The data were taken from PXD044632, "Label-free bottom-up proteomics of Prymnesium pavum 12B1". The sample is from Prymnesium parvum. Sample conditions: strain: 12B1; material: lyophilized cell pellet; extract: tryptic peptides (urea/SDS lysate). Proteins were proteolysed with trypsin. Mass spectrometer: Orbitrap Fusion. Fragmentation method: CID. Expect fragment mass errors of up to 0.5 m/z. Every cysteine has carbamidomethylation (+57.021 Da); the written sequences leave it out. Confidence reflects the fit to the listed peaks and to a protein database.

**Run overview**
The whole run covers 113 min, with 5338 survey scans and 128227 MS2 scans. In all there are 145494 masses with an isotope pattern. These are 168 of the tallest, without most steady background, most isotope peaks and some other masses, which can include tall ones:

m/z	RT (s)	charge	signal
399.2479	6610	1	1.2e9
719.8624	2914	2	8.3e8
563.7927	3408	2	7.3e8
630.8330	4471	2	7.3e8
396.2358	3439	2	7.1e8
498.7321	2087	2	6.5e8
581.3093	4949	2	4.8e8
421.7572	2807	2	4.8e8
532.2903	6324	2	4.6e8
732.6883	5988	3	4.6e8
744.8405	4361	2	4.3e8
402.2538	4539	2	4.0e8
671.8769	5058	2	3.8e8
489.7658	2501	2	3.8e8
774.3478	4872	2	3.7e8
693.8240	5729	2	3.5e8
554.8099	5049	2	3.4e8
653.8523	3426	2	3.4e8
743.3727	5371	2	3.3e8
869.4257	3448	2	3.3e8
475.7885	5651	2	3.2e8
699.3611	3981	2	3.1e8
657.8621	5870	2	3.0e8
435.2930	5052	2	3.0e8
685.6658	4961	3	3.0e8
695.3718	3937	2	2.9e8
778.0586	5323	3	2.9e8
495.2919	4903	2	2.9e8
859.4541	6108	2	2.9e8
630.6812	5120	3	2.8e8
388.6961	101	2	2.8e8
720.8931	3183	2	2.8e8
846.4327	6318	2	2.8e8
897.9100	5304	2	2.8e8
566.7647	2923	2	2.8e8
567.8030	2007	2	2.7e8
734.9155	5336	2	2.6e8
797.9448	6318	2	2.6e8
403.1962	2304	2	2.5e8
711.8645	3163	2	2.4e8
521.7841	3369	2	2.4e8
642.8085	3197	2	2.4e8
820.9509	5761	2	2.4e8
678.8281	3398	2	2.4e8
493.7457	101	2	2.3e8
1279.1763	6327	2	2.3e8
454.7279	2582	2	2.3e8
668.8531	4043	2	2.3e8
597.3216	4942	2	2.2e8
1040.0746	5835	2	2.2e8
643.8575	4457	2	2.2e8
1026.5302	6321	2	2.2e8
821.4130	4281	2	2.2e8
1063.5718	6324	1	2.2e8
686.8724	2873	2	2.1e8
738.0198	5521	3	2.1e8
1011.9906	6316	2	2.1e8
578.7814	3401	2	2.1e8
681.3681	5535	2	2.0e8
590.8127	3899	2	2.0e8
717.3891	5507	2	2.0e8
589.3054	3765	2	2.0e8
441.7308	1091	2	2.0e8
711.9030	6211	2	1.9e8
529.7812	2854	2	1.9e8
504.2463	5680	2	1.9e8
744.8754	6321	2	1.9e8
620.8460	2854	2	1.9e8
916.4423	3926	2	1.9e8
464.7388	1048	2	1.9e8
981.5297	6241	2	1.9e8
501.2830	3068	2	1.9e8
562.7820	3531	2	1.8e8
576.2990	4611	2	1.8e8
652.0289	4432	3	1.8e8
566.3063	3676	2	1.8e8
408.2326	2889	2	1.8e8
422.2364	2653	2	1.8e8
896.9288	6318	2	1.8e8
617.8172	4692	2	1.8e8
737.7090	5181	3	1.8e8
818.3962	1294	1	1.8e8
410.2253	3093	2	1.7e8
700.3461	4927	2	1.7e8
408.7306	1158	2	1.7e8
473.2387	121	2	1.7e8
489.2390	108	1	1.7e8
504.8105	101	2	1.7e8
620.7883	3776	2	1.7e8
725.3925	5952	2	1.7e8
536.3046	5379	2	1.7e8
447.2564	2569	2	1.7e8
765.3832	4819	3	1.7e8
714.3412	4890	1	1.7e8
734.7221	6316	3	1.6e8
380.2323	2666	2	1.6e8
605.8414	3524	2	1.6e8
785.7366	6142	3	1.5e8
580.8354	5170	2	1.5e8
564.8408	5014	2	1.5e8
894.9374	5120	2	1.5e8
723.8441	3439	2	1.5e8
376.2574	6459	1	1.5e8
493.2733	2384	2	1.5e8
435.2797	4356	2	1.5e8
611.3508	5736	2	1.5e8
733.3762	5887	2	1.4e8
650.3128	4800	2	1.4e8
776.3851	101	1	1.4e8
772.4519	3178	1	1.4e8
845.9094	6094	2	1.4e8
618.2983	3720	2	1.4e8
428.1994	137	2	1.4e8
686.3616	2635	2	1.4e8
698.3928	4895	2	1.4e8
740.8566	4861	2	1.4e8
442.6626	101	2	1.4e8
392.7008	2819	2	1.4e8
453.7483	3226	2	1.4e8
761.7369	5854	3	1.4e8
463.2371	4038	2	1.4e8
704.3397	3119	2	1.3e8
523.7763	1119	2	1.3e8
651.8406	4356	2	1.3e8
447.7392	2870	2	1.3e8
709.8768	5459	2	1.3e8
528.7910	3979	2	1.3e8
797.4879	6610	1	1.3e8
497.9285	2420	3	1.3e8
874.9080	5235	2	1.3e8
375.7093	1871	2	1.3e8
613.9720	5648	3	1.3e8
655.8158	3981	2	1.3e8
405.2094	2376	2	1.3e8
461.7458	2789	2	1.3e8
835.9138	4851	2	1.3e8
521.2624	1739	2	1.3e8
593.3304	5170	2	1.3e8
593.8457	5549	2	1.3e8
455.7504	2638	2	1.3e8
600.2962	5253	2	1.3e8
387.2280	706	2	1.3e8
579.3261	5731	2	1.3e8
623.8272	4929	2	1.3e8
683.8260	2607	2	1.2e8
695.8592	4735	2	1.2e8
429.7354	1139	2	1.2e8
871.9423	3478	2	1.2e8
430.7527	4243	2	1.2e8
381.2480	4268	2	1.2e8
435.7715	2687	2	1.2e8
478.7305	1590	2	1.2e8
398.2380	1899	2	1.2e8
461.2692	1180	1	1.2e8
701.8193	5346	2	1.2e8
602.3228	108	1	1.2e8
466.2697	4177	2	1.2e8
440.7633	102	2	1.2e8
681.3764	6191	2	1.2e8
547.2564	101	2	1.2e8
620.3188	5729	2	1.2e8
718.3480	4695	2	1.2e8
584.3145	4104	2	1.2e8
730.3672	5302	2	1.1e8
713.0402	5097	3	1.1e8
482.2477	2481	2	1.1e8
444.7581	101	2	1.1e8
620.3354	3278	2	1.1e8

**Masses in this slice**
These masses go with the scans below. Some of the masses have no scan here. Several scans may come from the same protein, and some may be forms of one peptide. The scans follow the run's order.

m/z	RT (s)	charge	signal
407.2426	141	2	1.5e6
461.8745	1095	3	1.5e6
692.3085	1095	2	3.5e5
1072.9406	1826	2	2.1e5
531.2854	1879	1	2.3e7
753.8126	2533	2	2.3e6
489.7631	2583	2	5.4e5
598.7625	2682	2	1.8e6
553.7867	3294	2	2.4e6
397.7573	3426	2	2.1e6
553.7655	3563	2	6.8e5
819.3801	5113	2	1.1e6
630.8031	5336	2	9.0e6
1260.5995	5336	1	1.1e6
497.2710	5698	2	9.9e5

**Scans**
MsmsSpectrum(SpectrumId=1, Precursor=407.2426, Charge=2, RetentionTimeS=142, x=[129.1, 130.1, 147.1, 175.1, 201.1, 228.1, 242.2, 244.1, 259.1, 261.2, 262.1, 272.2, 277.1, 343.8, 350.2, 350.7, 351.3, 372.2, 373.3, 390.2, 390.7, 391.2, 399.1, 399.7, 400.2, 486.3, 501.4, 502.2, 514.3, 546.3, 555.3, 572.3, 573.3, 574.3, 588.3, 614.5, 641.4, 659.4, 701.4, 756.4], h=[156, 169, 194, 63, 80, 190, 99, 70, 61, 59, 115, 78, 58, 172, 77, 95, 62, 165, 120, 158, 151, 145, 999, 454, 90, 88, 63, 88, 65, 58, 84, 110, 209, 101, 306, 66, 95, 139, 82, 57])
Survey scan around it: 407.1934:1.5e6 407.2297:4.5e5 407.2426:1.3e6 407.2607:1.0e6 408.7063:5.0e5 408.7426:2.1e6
Annotated peaks: 147.1 y1 +K, 244.1 y2 +P, 372.2 y3 +K, 501.4 y4 +E, 572.3 y5 +A, 129.1 b2 +AG, 242.2 b3 +L, 130.1 y1-NH3, 555.3 y5-NH3, 399.1 parent-NH3²⁺
Shortlist: {"AGLAEKPK": "fair, 65%", "LKAADAPK": "speculative, 35%"}
Protein: Uncharacterized protein (AB1Y20_011073, A0AB34IPF2), if the peptide is right

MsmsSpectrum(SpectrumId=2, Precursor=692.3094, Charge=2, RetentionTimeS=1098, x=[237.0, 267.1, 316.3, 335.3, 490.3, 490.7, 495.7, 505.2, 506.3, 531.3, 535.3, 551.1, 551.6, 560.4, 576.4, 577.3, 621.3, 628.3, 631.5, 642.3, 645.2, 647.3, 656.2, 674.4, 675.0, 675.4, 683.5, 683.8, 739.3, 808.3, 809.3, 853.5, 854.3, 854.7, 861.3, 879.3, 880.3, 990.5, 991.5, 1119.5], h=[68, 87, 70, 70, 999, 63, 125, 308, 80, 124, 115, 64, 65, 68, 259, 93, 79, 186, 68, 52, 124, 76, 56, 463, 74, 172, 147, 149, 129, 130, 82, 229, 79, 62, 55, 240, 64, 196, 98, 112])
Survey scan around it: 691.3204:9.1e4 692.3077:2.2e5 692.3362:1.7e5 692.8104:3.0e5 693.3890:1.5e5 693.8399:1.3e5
Annotated peaks: 505.2 y5, 576.4 y6 +A, 739.3 y7 +Y, 853.5 y8 +N, 990.5 y9 +H, 495.7 y9²⁺, 1119.5 y10 +E, 560.4 y10²⁺, 531.3 b4, 645.2 b5 +N, 808.3 b6 +Y, 879.3 b7 +A, 628.3 b5-NH3, 861.3 b7-H2O, 237.0 a2, 683.5 parent-H2O²⁺, 506.3 y5 M+1, 577.3 y6 M+1, 809.3 b6 M+1, 854.3 y8 M+1, 880.3 b7 M+1, 991.5 y9 M+1
Shortlist: {"TYEHNYAPSSSK": "firm, 99%"}
Protein: Uncharacterized protein (AB1Y20_011073, A0AB34IPF2)

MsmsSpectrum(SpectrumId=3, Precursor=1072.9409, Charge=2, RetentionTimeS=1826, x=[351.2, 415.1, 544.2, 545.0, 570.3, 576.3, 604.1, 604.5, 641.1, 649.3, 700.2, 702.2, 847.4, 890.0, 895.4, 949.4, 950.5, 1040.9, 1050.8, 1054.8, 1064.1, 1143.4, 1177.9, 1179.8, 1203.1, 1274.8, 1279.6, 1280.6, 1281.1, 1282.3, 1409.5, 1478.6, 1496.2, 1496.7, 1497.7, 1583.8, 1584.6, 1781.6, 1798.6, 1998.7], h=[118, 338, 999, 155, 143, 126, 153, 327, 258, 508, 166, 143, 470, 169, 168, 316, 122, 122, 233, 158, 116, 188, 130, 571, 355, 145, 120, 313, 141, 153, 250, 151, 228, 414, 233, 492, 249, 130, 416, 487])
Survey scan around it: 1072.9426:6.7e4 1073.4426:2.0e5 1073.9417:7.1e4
Annotated peaks: 604.5 y5, 949.4 y8 +TED, 1179.8 y10 +TE, 1280.6 y11 +T, 641.1 y11²⁺, 1409.5 y12 +E, 1496.7 y13 +S, 1583.8 y14 +S, 649.3 b6, 1798.6 b16, 1998.7 b18 +AE, 702.2 y6-NH3, 1478.6 y13-H2O, 415.1 b4-H2O, 544.2 b5-H2O, 847.4 b8-H2O, 1279.6 b12-H2O, 1781.6 b16-NH3, 1064.1 parent-H2O²⁺, 545.0 b5-H2O M+1, 950.5 y8 M+1, 1497.7 y13 M+1, 1584.6 y14 M+1
Shortlist: {"(+27.99)-SSETESSETTETEDKEAEK": "good, 85%", "something unlisted": "speculative, 15%"}
Protein: Proteasome activator PA28 C-terminal domain-containing protein (AB1Y20_011369, A0AB34IMN9)

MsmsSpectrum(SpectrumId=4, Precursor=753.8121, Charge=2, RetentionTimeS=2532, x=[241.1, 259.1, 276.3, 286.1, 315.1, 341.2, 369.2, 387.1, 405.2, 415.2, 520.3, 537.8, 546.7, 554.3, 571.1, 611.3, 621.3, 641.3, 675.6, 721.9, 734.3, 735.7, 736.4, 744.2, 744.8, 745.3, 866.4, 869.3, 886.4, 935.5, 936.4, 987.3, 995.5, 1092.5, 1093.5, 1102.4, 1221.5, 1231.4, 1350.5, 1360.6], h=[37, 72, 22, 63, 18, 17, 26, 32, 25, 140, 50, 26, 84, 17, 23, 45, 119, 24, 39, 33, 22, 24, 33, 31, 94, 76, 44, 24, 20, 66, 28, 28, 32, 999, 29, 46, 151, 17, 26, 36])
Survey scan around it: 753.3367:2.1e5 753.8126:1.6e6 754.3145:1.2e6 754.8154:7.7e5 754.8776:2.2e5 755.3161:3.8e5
Annotated peaks: 276.3 y2 +EK, 405.2 y3 +E, 520.3 y4 +D, 621.3 y5 +T, 866.4 y7 +NM, 995.5 y8 +E, 1092.5 y9 +P, 546.7 y9²⁺, 1221.5 y10 +E, 611.3 y10²⁺, 1350.5 y11 +E, 286.1 b3 +GVE, 415.2 b4 +E, 641.3 b6 +PE, 886.4 b8 +NM, 987.3 b9 +T, 1102.4 b10 +D, 1231.4 b11 +E, 1360.6 b12 +E, 259.1 y2-NH3, 734.3 y6-H2O, 537.8 y9-H2O²⁺, 869.3 b8-NH3, 744.8 parent-H2O²⁺, 1093.5 y9 M+1
Shortlist: {"GVEEPENMTDEEK": "firm, 99%"}
Protein: Uncharacterized protein (AB1Y20_011073, A0AB34IPF2)

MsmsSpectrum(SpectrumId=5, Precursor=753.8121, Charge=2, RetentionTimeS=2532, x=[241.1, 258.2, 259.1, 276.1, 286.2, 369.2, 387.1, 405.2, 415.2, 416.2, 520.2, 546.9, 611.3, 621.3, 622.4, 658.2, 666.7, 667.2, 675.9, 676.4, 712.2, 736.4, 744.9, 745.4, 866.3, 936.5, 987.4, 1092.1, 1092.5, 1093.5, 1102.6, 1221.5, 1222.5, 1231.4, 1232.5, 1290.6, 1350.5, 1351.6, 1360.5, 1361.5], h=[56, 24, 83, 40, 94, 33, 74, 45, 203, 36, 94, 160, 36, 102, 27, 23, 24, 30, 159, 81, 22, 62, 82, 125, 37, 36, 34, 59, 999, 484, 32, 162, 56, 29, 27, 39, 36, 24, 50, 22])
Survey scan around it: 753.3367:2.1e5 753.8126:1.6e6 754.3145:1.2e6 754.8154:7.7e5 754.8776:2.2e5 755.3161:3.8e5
Same precursor as scan 4 and at about the same time. Recurring here: scan 4's y4, y5, y7, y9, y9²⁺, y10, y10²⁺ and y11.
Annotated peaks: 276.1 y2 +EK, 405.2 y3 +E, 520.2 y4 +D, 621.3 y5 +T, 866.3 y7 +NM, 1092.5 y9 +PE, 546.9 y9²⁺, 1221.5 y10 +E, 611.3 y10²⁺, 1350.5 y11 +E, 675.9 y11²⁺, 286.2 b3 +GVE, 415.2 b4 +E, 987.4 b9, 1102.6 b10 +D, 1231.4 b11 +E, 1360.5 b12 +E, 259.1 y2-NH3, 744.9 parent-H2O²⁺, 416.2 b4 M+1, 622.4 y5 M+1, 1093.5 y9 M+1, 1222.5 y10 M+1, 1232.5 b11 M+1, 1351.6 y11 M+1, 1361.5 b12 M+1
Shortlist: {"GVEEPENMTDEEK": "firm, 99%"}
Protein: Uncharacterized protein (AB1Y20_011073, A0AB34IPF2)

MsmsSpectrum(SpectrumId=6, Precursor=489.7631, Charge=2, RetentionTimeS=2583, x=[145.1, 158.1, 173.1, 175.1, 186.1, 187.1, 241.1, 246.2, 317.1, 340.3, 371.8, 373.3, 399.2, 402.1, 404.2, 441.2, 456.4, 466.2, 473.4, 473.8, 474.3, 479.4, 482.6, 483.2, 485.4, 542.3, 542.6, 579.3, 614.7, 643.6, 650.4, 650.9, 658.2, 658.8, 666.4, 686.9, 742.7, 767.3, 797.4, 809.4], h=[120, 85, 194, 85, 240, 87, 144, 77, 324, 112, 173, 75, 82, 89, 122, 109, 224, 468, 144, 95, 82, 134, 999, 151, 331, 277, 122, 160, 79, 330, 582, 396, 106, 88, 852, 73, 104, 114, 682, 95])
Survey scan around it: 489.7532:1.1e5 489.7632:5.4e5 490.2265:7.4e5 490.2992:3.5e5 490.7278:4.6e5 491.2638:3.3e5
Annotated peaks: -
Shortlist: not identified

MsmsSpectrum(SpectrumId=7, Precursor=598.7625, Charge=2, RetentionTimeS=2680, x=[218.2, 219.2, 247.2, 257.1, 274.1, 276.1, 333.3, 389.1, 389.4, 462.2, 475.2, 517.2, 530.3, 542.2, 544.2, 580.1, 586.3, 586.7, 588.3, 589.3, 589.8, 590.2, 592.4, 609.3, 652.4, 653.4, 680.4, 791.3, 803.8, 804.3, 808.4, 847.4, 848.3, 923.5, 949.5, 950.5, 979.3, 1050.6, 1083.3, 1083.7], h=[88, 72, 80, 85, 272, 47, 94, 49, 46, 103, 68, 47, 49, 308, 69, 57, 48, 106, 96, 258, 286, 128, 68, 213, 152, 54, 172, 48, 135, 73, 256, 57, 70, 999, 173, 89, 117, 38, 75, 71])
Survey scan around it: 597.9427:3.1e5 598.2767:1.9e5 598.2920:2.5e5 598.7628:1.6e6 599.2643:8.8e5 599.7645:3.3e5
Annotated peaks: 218.2 y2 +AK, 333.3 y3 +D, 462.2 y4 +E, 609.3 y5 +F, 680.4 y6 +A, 808.4 y7 +Q, 923.5 y8 +D, 542.2 y9²⁺ +C, 274.1 b2 +IC, 389.1 b3 +D, 517.2 b4 +Q, 588.3 b5 +A, 979.3 b8 +FED, 1050.6 b9 +A, 592.4 y5-NH3, 791.3 y7-NH3, 257.1 b2-NH3, 847.4 b7-NH3, 589.8 parent-H2O²⁺
Shortlist: {"ICDQAFEDAK": "firm, 99%"}
Protein: Uncharacterized protein (AB1Y20_011073, A0AB34IPF2)

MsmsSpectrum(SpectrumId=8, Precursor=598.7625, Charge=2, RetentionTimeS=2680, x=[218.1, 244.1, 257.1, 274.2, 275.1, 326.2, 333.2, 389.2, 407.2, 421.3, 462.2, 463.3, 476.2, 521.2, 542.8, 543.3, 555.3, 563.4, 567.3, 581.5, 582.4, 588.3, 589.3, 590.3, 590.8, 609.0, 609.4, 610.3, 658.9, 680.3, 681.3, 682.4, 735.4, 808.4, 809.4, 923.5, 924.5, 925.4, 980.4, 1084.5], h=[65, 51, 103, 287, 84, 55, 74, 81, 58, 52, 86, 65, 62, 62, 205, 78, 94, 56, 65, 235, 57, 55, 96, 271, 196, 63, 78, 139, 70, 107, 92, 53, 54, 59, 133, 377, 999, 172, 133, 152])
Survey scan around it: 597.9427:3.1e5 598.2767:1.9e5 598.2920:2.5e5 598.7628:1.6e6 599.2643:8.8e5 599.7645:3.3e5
Same precursor as scan 7 and at about the same time. Shared peaks include that scan's b5, y2, y3, y4, y5, y6, y7 and y8.
Annotated peaks: 218.1 y2 +AK, 333.2 y3 +D, 462.2 y4 +E, 609.4 y5 +F, 680.3 y6 +A, 808.4 y7 +Q, 923.5 y8 +D, 274.2 b2 +IC, 389.2 b3 +D, 588.3 b5 +QA, 735.4 b6 +F, 257.1 b2-NH3
Shortlist: {"ICDQAFEDAK": "firm, 99%"}
Protein: Uncharacterized protein (AB1Y20_011073, A0AB34IPF2)

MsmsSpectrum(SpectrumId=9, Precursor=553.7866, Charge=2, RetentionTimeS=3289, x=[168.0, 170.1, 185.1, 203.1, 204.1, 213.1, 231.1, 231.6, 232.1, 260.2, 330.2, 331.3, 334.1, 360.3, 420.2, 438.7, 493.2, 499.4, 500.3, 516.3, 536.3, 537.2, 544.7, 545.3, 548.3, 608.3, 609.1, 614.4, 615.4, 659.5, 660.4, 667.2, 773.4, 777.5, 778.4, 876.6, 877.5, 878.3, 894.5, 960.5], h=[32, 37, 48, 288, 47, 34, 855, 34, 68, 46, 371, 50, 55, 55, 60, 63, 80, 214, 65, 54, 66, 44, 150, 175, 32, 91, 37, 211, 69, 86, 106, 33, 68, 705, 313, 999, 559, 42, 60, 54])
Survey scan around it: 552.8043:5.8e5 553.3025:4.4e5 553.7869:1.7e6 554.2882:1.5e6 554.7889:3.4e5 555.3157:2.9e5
Annotated peaks: 260.2 y2 +IK, 331.3 y3 +A, 499.4 y5 +PA, 614.4 y6 +D, 777.5 y7 +Y, 876.6 y8 +V, 438.7 y8²⁺, 231.1 b2 +TE, 330.2 b3 +V, 493.2 b4 +Y, 608.3 b5 +D, 960.5 b9, 213.1 b2-H2O, 203.1 a2, 544.7 parent-H2O²⁺, 500.3 y5 M+1, 609.1 b5 M+1, 615.4 y6 M+1, 778.4 y7 M+1, 877.5 y8 M+1
Shortlist: {"TEVYDPAAIK": "firm, 99%"}
Protein: Uncharacterized protein (AB1Y20_011073, A0AB34IPF2)

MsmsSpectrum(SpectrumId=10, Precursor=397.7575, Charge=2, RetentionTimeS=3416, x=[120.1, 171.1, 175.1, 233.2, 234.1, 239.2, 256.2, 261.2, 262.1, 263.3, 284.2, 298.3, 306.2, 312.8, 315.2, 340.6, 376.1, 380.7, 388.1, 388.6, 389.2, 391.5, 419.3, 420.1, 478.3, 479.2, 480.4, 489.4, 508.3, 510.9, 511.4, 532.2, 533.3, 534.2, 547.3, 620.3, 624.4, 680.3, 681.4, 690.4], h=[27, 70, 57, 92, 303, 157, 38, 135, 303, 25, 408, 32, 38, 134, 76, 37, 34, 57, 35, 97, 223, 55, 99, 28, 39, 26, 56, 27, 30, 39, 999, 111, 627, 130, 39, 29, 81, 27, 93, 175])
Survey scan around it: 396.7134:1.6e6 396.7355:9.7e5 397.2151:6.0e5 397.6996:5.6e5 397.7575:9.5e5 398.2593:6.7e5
Annotated peaks: 315.2 y3 +PAK, 511.4 y5 +PV, 624.4 y6 +L, 312.8 y6²⁺, 681.4 y7 +G, 171.1 b2 +LG, 284.2 b3 +L, 480.4 b5 +PV, 298.3 y3-NH3, 388.6 parent-H2O²⁺
Shortlist: {"LGLPVPAK": "firm, 98%"}
Protein: Uncharacterized protein (AB1Y20_011073, A0AB34IPF2)

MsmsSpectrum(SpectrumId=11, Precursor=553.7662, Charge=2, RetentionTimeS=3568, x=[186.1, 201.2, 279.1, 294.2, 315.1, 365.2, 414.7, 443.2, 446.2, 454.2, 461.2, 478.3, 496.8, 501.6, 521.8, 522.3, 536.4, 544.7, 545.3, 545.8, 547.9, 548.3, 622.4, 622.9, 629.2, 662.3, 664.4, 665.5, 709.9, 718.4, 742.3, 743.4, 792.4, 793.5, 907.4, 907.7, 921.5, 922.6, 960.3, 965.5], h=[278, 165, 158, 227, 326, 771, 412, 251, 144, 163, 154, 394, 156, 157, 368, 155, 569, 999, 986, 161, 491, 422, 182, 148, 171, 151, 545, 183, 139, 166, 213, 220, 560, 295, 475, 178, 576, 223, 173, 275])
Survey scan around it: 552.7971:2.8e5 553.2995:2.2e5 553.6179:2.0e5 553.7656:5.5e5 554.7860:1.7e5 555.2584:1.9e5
Annotated peaks: 294.2 y2 +M(+15.99)K, 365.2 y3 +A, 478.3 y4 +L, 664.4 y5 +W, 792.4 y6 +Q, 921.5 y7 +E, 496.8 y8²⁺ +A, 186.1 b2 +NA, 315.1 b3 +E, 443.2 b4 +Q, 629.2 b5 +W, 742.3 b6 +L, 960.3 b8 +AM(+15.99), 461.2 y4-NH3 or y7²⁺, 544.7 parent-H2O²⁺, 665.5 y5 M+1, 793.5 y6 M+1, 922.6 y7 M+1
Shortlist: {"NAEQWLAM(+15.99)K": "firm, 99%"}
Protein: Proteasome activator PA28 C-terminal domain-containing protein (AB1Y20_011369, A0AB34IMN9)

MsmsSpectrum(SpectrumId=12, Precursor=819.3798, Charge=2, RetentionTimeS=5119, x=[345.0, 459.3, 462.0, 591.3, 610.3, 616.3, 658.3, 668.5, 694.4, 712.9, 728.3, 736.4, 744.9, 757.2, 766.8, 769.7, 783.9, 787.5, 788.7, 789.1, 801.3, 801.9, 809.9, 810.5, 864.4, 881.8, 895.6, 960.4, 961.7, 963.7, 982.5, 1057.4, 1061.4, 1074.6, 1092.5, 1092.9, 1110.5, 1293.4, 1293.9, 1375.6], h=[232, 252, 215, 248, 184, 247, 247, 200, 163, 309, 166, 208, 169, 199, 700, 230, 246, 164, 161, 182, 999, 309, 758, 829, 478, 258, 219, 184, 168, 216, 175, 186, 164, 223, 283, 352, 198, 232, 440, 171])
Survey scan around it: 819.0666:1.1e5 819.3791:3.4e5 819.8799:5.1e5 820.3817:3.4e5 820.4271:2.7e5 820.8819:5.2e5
Annotated peaks: 864.4 y7, 963.7 y8 +V, 1092.9 y9 +E, 1293.9 y11 +NS, 459.3 b4, 1375.6 y12-NH3, 658.3 b6-NH3, 757.2 b7-NH3, 345.0 b3 or y3, 810.5 parent-H2O²⁺
Shortlist: {"MNVNSEVNFEELGR": "good, 90%"}
Protein: AAA+ ATPase domain-containing protein (AB1Y20_017293, A0AB34JNR7)

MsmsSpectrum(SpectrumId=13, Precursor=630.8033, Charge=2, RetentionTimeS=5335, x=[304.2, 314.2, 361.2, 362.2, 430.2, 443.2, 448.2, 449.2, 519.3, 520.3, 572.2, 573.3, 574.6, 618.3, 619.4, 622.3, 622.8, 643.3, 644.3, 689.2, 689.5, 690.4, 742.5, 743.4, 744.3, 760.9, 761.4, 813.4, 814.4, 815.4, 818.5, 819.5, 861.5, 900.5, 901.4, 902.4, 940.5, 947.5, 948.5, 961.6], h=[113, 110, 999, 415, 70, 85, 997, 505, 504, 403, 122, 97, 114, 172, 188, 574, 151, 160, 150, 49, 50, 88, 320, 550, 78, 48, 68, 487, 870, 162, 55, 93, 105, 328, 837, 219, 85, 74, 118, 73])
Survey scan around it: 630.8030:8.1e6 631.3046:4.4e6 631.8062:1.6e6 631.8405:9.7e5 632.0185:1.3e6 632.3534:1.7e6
Annotated peaks: 304.2 y2 +ER, 361.2 y3 +G, 448.2 y4 +S, 519.3 y5 +A, 618.3 y6 +V, 689.5 y7 +A, 818.5 y8 +E, 947.5 y9 +E, 314.2 b3 +(+42.01)-SAI, 443.2 b4 +E, 572.2 b5 +E, 643.3 b6 +A, 742.5 b7 +V, 813.4 b8 +A, 900.5 b9 +S, 430.2 y4-H2O
Shortlist: {"(+42.01)-SAIEEAVASGER": "firm, 99%"}
Protein: Proteasome activator PA28 C-terminal domain-containing protein (AB1Y20_011369, A0AB34IMN9)

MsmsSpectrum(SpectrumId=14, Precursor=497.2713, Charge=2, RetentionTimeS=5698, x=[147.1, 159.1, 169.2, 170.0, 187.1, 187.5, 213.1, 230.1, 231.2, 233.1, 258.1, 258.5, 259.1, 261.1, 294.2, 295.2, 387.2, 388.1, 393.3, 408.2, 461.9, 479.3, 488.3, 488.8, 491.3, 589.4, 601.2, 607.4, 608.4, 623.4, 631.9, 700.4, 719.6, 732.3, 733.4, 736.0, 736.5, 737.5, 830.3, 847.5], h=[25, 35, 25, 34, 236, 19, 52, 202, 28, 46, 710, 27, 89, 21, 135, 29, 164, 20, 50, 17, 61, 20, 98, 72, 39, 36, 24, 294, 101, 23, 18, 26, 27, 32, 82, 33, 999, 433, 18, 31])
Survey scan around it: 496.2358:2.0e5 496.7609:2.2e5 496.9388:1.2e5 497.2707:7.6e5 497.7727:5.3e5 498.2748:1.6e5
Annotated peaks: 147.1 y1 +K, 294.2 y2 +F, 393.3 y3 +V, 607.4 y5 +LT, 736.5 y6 +E, 461.9 y7²⁺ +W, 258.1 b2 +AW, 387.2 b3 +E, 700.4 b6 +LTV, 847.5 b7 +F, 589.4 y5-H2O, 230.1 a2, 488.3 parent-H2O²⁺, 159.1 W immonium, 388.1 b3 M+1, 608.4 y5 M+1, 737.5 y6 M+1
Shortlist: {"AWELTVFK": "firm, 99%"}
Protein: Uncharacterized protein (AB1Y20_011073, A0AB34IPF2)

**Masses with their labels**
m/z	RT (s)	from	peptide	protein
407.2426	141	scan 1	AGLAEKPK (uncertain)	Uncharacterized protein (A0AB34IPF2), if the peptide is right
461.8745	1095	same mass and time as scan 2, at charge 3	TYEHNYAPSSSK	Uncharacterized protein (A0AB34IPF2)
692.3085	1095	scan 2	TYEHNYAPSSSK	Uncharacterized protein (A0AB34IPF2)
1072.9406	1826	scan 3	(+27.99)-SSETESSETTETEDKEAEK	Proteasome activator PA28 C-terminal domain-containing protein (A0AB34IMN9)
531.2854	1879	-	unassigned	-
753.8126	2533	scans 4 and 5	GVEEPENMTDEEK	Uncharacterized protein (A0AB34IPF2)
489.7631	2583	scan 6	unassigned	-
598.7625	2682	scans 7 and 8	ICDQAFEDAK	Uncharacterized protein (A0AB34IPF2)
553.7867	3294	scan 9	TEVYDPAAIK	Uncharacterized protein (A0AB34IPF2)
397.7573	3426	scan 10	LGLPVPAK	Uncharacterized protein (A0AB34IPF2)
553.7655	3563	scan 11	NAEQWLAM(+15.99)K	Proteasome activator PA28 C-terminal domain-containing protein (A0AB34IMN9)
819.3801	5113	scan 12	MNVNSEVNFEELGR	AAA+ ATPase domain-containing protein (A0AB34JNR7)
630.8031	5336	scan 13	(+42.01)-SAIEEAVASGER	Proteasome activator PA28 C-terminal domain-containing protein (A0AB34IMN9)
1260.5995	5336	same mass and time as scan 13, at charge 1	(+42.01)-SAIEEAVASGER	Proteasome activator PA28 C-terminal domain-containing protein (A0AB34IMN9)
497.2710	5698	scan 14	AWELTVFK	Uncharacterized protein (A0AB34IPF2)

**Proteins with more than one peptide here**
- Scans 2, 4, 5, 7, 8, 9, 10 and 14: 6 peptides of Uncharacterized protein (AB1Y20_011073, A0AB34IPF2). These scans cover residues 293-302, 1038-1045, 1300-1307, 1378-1390, 1512-1521 and 2009-2020 of its 2023 residues. Scan 1 may belong here too.
- Scans 3, 11 and 13: 3 peptides of Proteasome activator PA28 C-terminal domain-containing protein (AB1Y20_011369, A0AB34IMN9). These scans cover residues 2-13, 82-90 and 145-163 of its 249 residues.